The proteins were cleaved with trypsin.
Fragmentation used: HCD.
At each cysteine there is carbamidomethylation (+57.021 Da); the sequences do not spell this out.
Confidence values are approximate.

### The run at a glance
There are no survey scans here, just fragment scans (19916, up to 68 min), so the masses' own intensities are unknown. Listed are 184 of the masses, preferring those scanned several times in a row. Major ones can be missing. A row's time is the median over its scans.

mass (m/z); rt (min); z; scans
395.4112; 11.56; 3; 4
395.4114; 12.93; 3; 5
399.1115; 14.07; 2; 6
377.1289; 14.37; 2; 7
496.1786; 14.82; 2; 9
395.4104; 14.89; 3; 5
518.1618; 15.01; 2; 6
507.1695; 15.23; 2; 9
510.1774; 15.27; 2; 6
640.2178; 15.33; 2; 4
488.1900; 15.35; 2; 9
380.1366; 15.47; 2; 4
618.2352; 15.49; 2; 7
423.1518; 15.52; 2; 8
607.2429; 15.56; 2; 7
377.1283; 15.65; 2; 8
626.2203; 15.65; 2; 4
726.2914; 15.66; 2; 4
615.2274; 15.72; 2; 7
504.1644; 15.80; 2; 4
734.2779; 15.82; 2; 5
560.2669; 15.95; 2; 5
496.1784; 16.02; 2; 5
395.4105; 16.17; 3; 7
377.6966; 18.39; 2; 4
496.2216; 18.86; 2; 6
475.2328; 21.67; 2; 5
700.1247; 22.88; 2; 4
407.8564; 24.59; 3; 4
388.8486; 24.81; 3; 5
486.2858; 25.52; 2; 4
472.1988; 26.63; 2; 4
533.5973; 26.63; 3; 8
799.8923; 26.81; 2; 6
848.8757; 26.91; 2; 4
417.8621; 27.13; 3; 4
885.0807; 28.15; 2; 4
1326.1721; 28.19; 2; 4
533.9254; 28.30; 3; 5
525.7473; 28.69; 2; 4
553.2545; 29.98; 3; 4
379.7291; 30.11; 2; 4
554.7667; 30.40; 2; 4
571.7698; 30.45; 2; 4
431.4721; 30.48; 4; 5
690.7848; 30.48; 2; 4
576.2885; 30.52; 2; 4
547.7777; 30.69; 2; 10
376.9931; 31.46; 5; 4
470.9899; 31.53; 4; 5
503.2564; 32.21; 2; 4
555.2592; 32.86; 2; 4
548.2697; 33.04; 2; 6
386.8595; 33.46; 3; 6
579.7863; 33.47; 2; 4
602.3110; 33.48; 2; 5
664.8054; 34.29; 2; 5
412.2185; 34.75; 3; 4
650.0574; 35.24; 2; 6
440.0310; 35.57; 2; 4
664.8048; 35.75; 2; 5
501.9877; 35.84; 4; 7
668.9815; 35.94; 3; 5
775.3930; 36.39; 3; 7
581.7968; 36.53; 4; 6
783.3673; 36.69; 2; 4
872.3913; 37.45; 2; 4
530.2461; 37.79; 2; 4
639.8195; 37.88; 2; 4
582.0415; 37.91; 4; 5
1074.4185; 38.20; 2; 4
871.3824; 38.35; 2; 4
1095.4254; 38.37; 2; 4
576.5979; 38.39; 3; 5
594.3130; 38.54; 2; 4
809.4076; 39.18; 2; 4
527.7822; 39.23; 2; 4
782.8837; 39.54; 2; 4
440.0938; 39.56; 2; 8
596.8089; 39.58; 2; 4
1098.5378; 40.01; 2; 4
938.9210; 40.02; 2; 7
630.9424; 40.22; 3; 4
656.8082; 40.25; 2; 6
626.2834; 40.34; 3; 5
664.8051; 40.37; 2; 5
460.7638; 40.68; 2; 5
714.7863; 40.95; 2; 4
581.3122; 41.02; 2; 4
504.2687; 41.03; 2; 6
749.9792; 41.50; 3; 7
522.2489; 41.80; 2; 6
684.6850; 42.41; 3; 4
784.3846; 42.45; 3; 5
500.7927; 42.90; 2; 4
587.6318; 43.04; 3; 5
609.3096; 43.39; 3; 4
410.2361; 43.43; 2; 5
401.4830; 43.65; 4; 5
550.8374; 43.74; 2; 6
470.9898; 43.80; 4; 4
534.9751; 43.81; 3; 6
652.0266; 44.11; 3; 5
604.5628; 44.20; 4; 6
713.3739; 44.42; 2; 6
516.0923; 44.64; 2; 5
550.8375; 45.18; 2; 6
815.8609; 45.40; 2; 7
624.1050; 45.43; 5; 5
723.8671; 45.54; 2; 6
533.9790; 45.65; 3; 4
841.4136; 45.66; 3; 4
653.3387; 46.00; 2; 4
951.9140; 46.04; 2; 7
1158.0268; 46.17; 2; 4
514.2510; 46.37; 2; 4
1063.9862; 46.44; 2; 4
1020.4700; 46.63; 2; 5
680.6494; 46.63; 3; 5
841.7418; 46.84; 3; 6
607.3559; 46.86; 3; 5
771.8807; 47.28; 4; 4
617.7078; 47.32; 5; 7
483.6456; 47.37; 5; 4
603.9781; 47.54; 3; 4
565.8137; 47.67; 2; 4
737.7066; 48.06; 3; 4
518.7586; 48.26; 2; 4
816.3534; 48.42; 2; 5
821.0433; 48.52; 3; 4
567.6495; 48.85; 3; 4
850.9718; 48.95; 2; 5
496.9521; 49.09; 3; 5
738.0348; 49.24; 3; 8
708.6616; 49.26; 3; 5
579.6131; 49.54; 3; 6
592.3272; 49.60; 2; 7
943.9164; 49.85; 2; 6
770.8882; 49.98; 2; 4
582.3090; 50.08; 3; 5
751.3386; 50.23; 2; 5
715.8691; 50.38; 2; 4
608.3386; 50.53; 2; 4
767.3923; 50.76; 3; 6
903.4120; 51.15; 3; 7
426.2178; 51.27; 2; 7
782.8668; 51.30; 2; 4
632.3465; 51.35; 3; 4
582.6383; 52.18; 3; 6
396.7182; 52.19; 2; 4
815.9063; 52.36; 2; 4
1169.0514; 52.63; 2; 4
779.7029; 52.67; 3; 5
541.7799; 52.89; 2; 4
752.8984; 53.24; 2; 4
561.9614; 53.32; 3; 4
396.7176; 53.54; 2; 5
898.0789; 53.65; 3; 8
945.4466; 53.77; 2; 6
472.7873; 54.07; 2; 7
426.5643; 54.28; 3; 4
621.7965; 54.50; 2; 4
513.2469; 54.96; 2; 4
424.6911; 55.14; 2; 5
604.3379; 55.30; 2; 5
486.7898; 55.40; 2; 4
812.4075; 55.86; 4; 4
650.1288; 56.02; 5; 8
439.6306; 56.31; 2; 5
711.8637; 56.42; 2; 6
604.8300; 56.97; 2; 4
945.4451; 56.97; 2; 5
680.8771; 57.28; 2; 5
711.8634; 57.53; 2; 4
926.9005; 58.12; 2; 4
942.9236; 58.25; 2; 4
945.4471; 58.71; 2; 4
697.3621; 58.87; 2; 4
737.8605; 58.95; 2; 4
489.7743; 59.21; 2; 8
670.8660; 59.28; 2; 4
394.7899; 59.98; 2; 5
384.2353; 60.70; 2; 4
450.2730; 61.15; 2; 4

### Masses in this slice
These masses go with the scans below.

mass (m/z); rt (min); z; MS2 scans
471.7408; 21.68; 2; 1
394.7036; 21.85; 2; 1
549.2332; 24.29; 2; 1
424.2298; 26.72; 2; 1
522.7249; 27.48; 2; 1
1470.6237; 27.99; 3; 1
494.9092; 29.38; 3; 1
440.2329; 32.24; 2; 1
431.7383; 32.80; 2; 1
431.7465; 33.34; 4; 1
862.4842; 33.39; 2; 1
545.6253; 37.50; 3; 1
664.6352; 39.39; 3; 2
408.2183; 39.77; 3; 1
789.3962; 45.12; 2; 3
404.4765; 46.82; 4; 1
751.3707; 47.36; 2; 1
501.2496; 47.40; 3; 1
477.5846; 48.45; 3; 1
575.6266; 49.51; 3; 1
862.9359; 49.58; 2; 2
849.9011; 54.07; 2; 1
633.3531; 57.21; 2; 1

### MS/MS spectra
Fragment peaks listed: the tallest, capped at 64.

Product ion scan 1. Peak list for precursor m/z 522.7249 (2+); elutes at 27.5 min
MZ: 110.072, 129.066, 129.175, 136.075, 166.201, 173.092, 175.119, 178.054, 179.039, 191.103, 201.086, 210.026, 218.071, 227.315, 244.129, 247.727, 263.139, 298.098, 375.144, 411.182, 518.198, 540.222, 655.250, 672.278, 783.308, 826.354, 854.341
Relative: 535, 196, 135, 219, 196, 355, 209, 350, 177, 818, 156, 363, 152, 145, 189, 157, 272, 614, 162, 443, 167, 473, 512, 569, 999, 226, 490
Top candidate: not identified

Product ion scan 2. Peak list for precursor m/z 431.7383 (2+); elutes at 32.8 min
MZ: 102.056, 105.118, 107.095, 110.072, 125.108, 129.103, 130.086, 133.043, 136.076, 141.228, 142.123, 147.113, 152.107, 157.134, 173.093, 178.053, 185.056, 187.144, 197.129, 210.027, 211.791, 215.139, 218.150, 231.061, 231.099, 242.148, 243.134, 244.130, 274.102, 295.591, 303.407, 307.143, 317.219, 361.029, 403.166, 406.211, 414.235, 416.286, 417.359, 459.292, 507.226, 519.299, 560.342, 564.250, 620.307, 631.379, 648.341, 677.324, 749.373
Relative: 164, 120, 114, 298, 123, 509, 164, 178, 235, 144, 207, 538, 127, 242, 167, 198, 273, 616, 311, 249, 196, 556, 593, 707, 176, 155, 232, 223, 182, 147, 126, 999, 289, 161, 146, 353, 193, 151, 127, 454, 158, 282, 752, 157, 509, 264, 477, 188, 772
Top candidate: LTEIVCK (0.99)
Peak assignments: 147.113: y1 +K, 307.143: y2 +C, 406.211: y3 +V, 519.299: y4 +I, 648.341: y5 +E, 215.139: b2 +LT, 129.103: y1-H2O, 130.086: y1-NH3, 197.129: b2-H2O, 187.144: a2, 102.056: imm. E, 133.043: imm. C(cam)

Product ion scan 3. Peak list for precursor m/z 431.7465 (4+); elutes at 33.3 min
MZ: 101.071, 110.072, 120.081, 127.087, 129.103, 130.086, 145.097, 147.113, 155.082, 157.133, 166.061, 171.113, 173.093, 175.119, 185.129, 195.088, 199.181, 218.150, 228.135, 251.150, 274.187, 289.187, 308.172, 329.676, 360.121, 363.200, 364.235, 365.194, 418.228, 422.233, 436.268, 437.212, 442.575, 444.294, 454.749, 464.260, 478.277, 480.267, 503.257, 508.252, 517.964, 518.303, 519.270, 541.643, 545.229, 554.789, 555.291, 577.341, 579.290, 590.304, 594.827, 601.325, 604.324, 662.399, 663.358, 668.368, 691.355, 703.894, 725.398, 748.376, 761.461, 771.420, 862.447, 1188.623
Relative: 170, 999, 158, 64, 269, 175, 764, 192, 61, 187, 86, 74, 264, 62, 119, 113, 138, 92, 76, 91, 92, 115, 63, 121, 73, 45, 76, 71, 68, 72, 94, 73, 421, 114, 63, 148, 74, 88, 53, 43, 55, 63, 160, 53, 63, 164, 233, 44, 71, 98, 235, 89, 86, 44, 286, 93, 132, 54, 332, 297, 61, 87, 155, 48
Top candidate: TALIHGGLVHGLHEAAK (0.99)
Peak assignments: 147.113: y1 +K, 218.150: y2 +A, 289.187: y3 +A, 145.097: y3^2, 418.228: y4 +E, 555.291: y5 +H, 668.368: y6 +L, 725.398: y7 +G, 363.200: y7^2, 862.447: y8 +H, 594.827: y12^2, 663.358: y13^2 +H, 442.575: y13^3, 480.267: y14^3 +I, 517.964: y15^3 +L, 541.643: y16^3 +A, 173.093: b2 +TA, 129.103: y1-H2O, 130.086: y1-NH3, 155.082: b2-H2O, 518.303: b5-H2O, 157.133: internal AL-CO, 171.113: internal GL, 185.129: internal AL, 195.088: internal HG, 228.135: internal GGL, 251.150: internal IH, 308.172: internal IHG, 364.235: internal LIH, 365.194: internal IHGG, 437.212: internal GLHE, 110.072: imm. H

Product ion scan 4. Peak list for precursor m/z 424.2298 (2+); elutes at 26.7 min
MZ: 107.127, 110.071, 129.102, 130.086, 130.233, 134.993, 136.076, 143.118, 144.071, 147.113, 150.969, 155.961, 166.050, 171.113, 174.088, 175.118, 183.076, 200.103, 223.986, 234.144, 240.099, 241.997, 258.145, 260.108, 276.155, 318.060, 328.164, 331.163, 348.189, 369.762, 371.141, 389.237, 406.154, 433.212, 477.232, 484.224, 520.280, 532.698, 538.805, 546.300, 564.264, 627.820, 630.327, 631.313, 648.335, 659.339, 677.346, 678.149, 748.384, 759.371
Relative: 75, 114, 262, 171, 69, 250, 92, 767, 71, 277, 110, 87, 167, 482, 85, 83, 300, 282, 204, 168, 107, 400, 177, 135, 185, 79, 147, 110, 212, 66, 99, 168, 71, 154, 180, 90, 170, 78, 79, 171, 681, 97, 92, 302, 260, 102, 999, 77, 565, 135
Top candidate: VALSENSK (0.99)
Peak assignments: 147.113: y1 +K, 234.144: y2 +S, 348.189: y3 +N, 477.232: y4 +E, 564.264: y5 +S, 677.346: y6 +L, 748.384: y7 +A, 171.113: b2 +VA, 129.102: y1-H2O, 130.086: y1-NH3, 331.163: y3-NH3, 659.339: y6-H2O, 143.118: a2

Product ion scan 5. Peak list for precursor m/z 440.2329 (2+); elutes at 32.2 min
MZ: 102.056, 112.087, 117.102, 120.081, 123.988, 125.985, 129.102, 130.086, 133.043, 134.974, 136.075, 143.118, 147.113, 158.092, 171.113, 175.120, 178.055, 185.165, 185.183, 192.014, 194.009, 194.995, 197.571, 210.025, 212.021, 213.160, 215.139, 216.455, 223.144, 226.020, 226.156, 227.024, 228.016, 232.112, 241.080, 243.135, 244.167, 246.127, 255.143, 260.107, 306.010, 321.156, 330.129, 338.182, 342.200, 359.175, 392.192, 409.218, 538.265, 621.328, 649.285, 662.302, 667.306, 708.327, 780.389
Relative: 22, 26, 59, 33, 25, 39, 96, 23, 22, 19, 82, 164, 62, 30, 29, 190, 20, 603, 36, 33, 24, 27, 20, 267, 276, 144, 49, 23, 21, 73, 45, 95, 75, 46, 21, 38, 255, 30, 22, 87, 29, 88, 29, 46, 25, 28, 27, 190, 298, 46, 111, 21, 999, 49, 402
Top candidate: VLEEAYR (0.99)
Peak assignments: 175.120: y1 +R, 338.182: y2 +Y, 409.218: y3 +A, 538.265: y4 +E, 667.306: y5 +E, 780.389: y6 +L, 213.160: b2 +VL, 342.200: b3 +E, 158.092: y1-NH3, 321.156: y2-NH3, 392.192: y3-NH3, 649.285: y5-H2O, 185.165: a2, 215.139: internal LE-CO, 243.135: internal LE, 330.129: internal EEA, 102.056: imm. E, 112.087: imm. R-NH3, 136.075: imm. Y

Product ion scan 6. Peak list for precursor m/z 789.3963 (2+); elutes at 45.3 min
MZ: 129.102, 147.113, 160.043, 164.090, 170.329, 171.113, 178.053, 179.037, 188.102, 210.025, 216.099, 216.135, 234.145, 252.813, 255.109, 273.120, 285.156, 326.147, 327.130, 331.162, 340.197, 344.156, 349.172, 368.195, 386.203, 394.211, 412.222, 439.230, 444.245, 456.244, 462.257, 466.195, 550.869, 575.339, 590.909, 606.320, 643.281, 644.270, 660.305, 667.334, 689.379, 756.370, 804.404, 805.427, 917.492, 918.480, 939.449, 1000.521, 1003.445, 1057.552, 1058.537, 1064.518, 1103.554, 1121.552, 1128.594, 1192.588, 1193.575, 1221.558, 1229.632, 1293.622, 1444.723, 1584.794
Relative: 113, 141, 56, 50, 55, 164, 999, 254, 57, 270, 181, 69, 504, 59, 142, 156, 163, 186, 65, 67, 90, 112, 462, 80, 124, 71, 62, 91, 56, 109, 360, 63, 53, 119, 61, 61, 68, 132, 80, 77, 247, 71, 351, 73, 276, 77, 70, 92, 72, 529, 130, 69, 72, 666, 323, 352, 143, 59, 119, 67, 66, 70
Top candidate: IGNTAGM(ox)IDNIIDSK (0.99)
Peak assignments: 147.113: y1 +K, 234.145: y2 +S, 349.172: y3 +D, 462.257: y4 +I, 575.339: y5 +I, 689.379: y6 +N, 804.404: y7 +D, 917.492: y8 +I, 1064.518: y9 +M(ox), 1121.552: y10 +G, 1192.588: y11 +A, 1293.622: y12 +T, 171.113: b2 +IG, 285.156: b3 +N, 386.203: b4 +T, 1003.445: b10, 1229.632: b12 +II, 129.102: y1-H2O, 216.135: y2-H2O, 331.162: y3-H2O, 444.245: y4-H2O, 1057.552: y10-CH4SO, 1128.594: y11-CH4SO, 368.195: b4-H2O, 439.230: b5-H2O, 643.281: b7-H2O, 644.270: b7-NH3, 756.370: b8-H2O, 939.449: b10-CH4SO, 188.102: internal NT-CO, 216.099: internal NT, 255.109: internal GNT-H2O, 273.120: internal GNT, 344.156: internal GNTA, 456.244: internal IDNI

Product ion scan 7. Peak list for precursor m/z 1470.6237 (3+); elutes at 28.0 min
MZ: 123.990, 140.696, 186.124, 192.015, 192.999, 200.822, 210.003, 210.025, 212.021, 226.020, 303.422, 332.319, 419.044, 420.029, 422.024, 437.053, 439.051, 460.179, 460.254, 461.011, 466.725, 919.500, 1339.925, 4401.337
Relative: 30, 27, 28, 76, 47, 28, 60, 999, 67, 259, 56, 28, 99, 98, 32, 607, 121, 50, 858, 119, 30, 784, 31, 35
Top candidate: no peptide assigned

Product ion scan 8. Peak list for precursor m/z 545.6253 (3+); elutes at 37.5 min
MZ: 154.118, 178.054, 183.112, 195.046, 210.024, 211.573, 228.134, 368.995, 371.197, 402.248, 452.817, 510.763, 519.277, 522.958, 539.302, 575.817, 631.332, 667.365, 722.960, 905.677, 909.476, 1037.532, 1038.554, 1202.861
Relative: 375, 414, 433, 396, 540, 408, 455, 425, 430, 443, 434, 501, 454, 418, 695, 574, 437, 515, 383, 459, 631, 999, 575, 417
Top candidate: LNEQIQELQHQVR (0.99)
Peak assignments: 402.248: y3 +QVR, 539.302: y4 +H, 667.365: y5 +Q, 909.476: y7 +EL, 1037.532: y8 +Q, 519.277: y8^2, 575.817: y9^2 +I, 228.134: b2 +LN, 510.763: y8-NH3^2, 631.332: y10-NH3^2

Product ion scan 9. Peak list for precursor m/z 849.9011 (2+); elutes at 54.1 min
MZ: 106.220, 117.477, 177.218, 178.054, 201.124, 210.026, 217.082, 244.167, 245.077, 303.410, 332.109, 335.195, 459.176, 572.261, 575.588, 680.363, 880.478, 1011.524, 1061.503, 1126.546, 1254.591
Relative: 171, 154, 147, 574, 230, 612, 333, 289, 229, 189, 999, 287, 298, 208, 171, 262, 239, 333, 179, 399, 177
Top candidate: SEDLQDMSLMTLSTK (0.99)
Peak assignments: 335.195: y3 +STK, 680.363: y6 +MTL, 880.478: y8 +SL, 1011.524: y9 +M, 1126.546: y10 +D, 1254.591: y11 +Q, 217.082: b2 +SE, 332.109: b3 +D, 201.124: internal SL, 245.077: internal ED

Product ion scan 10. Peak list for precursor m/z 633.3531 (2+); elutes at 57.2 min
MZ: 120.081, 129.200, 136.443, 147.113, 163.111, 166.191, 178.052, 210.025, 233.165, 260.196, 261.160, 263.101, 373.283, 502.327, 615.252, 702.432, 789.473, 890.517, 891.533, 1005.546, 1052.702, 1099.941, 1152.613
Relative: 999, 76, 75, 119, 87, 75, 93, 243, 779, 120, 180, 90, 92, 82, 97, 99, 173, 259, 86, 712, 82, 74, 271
Top candidate: LFDTSSLELLK (0.99)
Peak assignments: 147.113: y1 +K, 260.196: y2 +L, 373.283: y3 +L, 502.327: y4 +E, 702.432: y6 +SL, 789.473: y7 +S, 890.517: y8 +T, 1005.546: y9 +D, 1152.613: y10 +F, 261.160: b2 +LF, 233.165: a2, 263.101: internal FD, 120.081: imm. F

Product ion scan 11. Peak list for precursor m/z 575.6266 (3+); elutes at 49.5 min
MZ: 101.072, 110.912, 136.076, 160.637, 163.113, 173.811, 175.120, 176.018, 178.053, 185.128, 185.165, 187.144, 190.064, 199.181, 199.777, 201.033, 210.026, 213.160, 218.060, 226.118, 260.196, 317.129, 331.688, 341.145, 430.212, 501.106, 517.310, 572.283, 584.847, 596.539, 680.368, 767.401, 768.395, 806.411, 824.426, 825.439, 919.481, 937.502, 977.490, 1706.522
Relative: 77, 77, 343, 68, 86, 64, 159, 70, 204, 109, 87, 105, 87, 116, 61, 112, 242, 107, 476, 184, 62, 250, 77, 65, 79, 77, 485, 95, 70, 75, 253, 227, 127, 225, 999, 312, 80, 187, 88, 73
Top candidate: GCVIAADTLGSYGTLAR (0.99)
Peak assignments: 175.120: y1 +R, 517.310: y5, 680.368: y6 +Y, 767.401: y7 +S, 824.426: y8 +G, 937.502: y9 +L, 218.060: b2 +GC, 317.129: b3 +V, 430.212: b4 +I, 572.283: b6 +AA, 331.688: y6-H2O^2, 806.411: y8-H2O, 919.481: y9-H2O, 190.064: a2, 185.128: internal IA, 185.165: internal VI-CO, 213.160: internal VI, 136.076: imm. Y

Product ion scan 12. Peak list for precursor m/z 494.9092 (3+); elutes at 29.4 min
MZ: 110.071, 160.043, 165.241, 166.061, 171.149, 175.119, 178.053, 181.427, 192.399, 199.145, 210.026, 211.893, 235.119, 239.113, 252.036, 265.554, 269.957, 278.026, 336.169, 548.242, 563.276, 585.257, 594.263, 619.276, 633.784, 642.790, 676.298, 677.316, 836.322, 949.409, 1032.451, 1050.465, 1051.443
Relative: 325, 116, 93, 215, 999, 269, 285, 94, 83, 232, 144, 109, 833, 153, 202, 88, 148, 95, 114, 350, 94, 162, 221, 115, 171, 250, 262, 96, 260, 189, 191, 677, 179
Top candidate: VVPHTLCGAGSNDR (0.99)
Peak assignments: 175.119: y1 +R, 548.242: y5, 619.276: y6 +A, 676.298: y7 +G, 836.322: y8 +C, 949.409: y9 +L, 1050.465: y10 +T, 594.263: y11^2 +H, 642.790: y12^2 +P, 199.145: b2 +VV, 1032.451: y10-H2O, 585.257: y11-H2O^2, 633.784: y12-H2O^2, 171.149: a2, 235.119: internal PH, 239.113: internal HT, 110.071: imm. H

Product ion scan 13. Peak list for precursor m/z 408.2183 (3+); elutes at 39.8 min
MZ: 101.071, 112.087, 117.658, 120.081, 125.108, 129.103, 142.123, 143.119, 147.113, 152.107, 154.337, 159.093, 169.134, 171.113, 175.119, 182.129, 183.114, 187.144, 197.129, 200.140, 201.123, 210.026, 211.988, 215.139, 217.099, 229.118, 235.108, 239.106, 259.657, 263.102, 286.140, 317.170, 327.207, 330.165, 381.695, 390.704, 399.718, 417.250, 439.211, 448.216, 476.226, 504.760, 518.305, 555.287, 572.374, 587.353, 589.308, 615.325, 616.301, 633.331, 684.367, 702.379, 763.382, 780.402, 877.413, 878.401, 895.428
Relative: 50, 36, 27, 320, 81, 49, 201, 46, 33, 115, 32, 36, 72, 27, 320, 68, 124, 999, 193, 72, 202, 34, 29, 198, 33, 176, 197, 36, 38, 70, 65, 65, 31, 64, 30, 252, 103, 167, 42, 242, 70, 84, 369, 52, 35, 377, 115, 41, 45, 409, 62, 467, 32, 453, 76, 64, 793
Top candidate: LTLDFDTNKR (0.99)
Peak assignments: 175.119: y1 +R, 518.305: y4 +TNK, 259.657: y4^2, 633.331: y5 +D, 317.170: y5^2, 780.402: y6 +F, 390.704: y6^2, 895.428: y7 +D, 448.216: y7^2, 504.760: y8^2 +L, 555.287: y9^2 +T, 215.139: b2 +LT, 615.325: y5-H2O, 616.301: y5-NH3, 763.382: y6-NH3, 381.695: y6-H2O^2, 877.413: y7-H2O, 878.401: y7-NH3, 439.211: y7-H2O^2, 197.129: b2-H2O, 187.144: a2, 201.123: internal LD-CO, 229.118: internal LD, 235.108: internal DF-CO, 263.102: internal DF, 330.165: internal TLD, 112.087: imm. R-NH3, 120.081: imm. F

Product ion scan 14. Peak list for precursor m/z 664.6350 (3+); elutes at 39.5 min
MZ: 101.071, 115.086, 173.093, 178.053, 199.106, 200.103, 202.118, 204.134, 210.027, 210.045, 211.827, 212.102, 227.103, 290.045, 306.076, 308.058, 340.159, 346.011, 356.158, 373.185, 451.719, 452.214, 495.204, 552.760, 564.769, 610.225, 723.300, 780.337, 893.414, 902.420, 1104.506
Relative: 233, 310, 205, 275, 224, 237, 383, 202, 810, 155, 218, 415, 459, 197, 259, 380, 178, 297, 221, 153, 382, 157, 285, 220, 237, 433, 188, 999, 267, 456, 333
Top candidate: SRQASENN(deam)PNLGIDCMGK (0.50); else SRQASEN(deam)NPNLGIDCMGK (0.15); else SRQ(deam)ASENNPNLGIDCMGK (0.15)
Peak assignments (best match): 204.134: y2 +GK, 495.204: y4 +CM, 610.225: y5 +D, 780.337: y7 +GI, 893.414: y8 +L, 1104.506: y10 +PN, 552.760: y10^2, 723.300: y13-NH3^2, 101.071: imm. Q

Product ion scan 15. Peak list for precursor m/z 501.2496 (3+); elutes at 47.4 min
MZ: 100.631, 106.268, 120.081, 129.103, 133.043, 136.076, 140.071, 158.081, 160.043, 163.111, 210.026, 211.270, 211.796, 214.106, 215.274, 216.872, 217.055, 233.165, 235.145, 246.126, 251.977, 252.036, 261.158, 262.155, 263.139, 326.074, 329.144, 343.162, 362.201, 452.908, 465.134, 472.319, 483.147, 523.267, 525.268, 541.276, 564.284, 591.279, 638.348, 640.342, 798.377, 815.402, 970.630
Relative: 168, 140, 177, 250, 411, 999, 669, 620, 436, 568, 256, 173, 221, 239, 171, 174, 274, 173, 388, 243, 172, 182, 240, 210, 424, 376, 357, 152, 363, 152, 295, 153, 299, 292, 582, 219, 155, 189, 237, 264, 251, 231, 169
Top candidate: YVVNDLCLYTNK (0.99)
Peak assignments: 261.158: y2 +NK, 525.268: y4 +YT, 638.348: y5 +L, 798.377: y6 +C, 263.139: b2 +YV, 362.201: b3 +V, 591.279: b5 +ND, 129.103: y1-H2O, 235.145: a2, 329.144: internal VND, 343.162: internal NDL, 133.043: imm. C(cam), 136.076: imm. Y

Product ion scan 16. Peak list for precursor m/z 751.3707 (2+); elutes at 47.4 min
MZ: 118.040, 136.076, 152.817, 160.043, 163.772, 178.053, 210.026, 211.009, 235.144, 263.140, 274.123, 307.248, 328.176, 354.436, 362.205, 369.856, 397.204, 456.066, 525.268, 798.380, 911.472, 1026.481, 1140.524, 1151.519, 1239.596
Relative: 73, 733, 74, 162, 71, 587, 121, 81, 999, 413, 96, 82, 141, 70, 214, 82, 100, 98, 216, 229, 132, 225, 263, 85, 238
The same neutral mass as scan 15, in a different charge state and at about the same time. The peaks in common include that scan's b2, b3, y4 and y6.
Top candidate: YVVNDLCLYTNK (0.99)
Peak assignments: 525.268: y4, 798.380: y6 +CL, 911.472: y7 +L, 1026.481: y8 +D, 1239.596: y10 +VN, 263.140: b2 +YV, 362.205: b3 +V, 1140.524: b9, 235.144: a2, 274.123: internal LC, 136.076: imm. Y

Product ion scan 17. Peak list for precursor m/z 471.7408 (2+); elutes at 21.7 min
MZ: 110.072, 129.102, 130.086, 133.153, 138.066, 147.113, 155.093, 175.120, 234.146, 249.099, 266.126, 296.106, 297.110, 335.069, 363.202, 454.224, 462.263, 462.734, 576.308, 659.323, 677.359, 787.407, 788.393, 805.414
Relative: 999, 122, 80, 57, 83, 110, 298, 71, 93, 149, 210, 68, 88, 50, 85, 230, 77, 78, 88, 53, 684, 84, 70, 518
Top candidate: HQTNVTSR (0.99)
Peak assignments: 175.120: y1 +R, 363.202: y3 +TS, 462.263: y4 +V, 576.308: y5 +N, 677.359: y6 +T, 805.414: y7 +Q, 266.126: b2 +HQ, 787.407: y7-H2O, 788.393: y7-NH3, 249.099: b2-NH3, 462.734: p-H2O^2, 110.072: imm. H

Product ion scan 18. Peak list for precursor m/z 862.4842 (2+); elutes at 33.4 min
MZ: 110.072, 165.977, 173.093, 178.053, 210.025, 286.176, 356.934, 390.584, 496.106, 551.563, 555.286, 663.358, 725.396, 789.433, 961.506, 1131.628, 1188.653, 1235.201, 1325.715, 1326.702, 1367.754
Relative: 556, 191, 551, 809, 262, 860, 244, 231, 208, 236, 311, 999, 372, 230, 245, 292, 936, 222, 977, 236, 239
Same neutral mass as scan 3, at another charge and at about the same time. Recurring here: scan 3's b2, y5, y7 and y13^2.
Top candidate: TALIHGGLVHGLHEAAK (0.99)
Peak assignments: 555.286: y5, 725.396: y7 +GL, 1131.628: y11, 1188.653: y12 +G, 1325.715: y13 +H, 663.358: y13^2, 173.093: b2 +TA, 286.176: b3 +L, 789.433: b16^2, 110.072: imm. H

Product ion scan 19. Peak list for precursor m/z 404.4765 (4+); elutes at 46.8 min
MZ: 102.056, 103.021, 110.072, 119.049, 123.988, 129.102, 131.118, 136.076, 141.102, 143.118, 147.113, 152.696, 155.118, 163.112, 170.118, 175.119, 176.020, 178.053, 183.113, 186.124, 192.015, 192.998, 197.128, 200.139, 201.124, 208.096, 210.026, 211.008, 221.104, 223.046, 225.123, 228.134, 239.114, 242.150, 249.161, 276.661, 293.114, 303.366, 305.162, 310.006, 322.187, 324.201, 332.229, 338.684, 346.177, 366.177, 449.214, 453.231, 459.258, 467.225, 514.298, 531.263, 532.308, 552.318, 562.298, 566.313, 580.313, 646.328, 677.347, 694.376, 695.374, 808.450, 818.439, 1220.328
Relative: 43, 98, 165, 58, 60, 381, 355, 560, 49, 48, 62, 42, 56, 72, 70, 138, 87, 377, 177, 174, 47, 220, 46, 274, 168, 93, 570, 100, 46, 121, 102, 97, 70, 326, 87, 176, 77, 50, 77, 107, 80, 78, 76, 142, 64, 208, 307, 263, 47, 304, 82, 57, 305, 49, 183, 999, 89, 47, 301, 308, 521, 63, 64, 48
Top candidate: DIHTILNLYEAGKK (0.98)
Peak assignments: 147.113: y1 +K, 332.229: y3 +GK, 532.308: y5 +EA, 695.374: y6 +Y, 808.450: y7 +L, 366.177: b3 +DIH, 467.225: b4 +T, 580.313: b5 +I, 129.102: y1-H2O, 514.298: y5-H2O, 449.214: b4-H2O, 562.298: b5-H2O, 201.124: a2, 552.318: a5, 102.056: imm. E, 110.072: imm. H, 136.076: imm. Y

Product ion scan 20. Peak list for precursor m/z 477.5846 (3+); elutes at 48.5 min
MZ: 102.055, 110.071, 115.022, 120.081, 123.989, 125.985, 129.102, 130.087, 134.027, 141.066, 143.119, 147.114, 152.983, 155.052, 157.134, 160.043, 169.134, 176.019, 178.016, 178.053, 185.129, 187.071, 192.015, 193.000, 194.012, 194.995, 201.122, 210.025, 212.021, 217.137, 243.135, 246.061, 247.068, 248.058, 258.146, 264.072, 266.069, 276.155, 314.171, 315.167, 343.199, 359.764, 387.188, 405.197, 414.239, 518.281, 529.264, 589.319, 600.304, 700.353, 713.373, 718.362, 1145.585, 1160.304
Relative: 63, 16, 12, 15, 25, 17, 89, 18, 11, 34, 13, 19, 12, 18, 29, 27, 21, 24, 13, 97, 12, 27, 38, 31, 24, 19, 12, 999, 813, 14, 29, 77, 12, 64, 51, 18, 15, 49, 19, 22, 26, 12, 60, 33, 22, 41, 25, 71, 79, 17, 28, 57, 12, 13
Top candidate: ADVKDALEALEEK (0.99)
Peak assignments: 147.114: y1 +K, 276.155: y2 +E, 405.197: y3 +E, 518.281: y4 +L, 589.319: y5 +A, 718.362: y6 +E, 1145.585: y10, 187.071: b2 +AD, 414.239: b4 +VK, 529.264: b5 +D, 600.304: b6 +A, 713.373: b7 +L, 129.102: y1-H2O, 130.087: y1-NH3, 387.188: y3-H2O, 700.353: y6-H2O, 258.146: a3, 102.055: imm. E

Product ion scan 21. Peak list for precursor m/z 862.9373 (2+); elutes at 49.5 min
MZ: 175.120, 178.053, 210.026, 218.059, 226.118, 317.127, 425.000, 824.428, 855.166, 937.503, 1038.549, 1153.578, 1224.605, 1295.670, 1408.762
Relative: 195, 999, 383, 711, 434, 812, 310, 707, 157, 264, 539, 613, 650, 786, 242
The same neutral mass as scan 11, in a different charge state and at about the same time. The peaks in common include scan 11's b2, b3, y1, y8 and y9.
Top candidate: GCVIAADTLGSYGTLAR (0.99)
Peak assignments: 175.120: y1 +R, 824.428: y8, 937.503: y9 +L, 1038.549: y10 +T, 1153.578: y11 +D, 1224.605: y12 +A, 1295.670: y13 +A, 1408.762: y14 +I, 218.059: b2 +GC, 317.127: b3 +V

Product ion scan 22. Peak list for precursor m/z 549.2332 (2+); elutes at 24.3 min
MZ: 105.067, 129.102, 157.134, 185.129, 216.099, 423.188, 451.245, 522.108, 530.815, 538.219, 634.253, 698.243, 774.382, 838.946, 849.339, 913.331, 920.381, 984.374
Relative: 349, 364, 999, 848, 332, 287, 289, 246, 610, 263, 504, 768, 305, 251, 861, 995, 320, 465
Top candidate: LASQCDM(ox)EK (0.99)
Peak assignments: 423.188: y3 +M(ox)EK, 538.219: y4 +D, 698.243: y5 +C, 913.331: y7 +SQ, 984.374: y8 +A, 185.129: b2 +LA, 129.102: y1-H2O, 849.339: y7-CH4SO, 920.381: y8-CH4SO, 157.134: a2, 216.099: internal SQ

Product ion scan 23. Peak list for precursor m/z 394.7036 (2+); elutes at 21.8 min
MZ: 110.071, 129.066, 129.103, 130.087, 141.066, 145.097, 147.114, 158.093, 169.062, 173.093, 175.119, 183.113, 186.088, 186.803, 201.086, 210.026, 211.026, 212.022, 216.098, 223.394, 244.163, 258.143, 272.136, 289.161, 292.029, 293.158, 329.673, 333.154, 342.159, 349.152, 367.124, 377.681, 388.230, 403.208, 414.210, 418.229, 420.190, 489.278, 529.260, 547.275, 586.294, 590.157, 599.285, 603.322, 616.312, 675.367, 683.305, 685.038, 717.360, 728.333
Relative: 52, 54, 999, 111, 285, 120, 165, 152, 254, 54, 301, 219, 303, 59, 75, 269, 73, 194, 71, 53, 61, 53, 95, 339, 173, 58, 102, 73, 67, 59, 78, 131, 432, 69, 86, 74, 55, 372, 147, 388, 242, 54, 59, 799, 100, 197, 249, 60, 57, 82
Top candidate: ANNTVNR (0.95)
Peak assignments: 175.119: y1 +R, 289.161: y2 +N, 388.230: y3 +V, 489.278: y4 +T, 603.322: y5 +N, 717.360: y6 +N, 186.088: b2 +AN, 586.294: y5-NH3, 293.158: y5-H2O^2, 169.062: b2-NH3, 158.093: a2, 272.136: a3

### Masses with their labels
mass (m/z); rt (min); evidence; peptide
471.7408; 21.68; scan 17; HQTNVTSR
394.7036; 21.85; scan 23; ANNTVNR
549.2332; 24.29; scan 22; LASQCDM(ox)EK
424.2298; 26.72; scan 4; VALSENSK
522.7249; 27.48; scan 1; no label
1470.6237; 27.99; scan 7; no label
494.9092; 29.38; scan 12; VVPHTLCGAGSNDR
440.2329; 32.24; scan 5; VLEEAYR
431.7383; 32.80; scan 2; LTEIVCK
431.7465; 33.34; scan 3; TALIHGGLVHGLHEAAK
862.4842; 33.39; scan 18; TALIHGGLVHGLHEAAK
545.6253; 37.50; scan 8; LNEQIQELQHQVR
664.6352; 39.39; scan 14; SRQASENN(deam)PNLGIDCMGK (uncertain)
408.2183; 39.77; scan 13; LTLDFDTNKR
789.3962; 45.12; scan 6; IGNTAGM(ox)IDNIIDSK
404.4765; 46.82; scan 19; DIHTILNLYEAGKK
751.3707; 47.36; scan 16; YVVNDLCLYTNK
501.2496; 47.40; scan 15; YVVNDLCLYTNK
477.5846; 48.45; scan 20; ADVKDALEALEEK
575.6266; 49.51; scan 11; GCVIAADTLGSYGTLAR
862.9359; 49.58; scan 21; GCVIAADTLGSYGTLAR
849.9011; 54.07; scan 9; SEDLQDMSLMTLSTK
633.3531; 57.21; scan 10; LFDTSSLELLK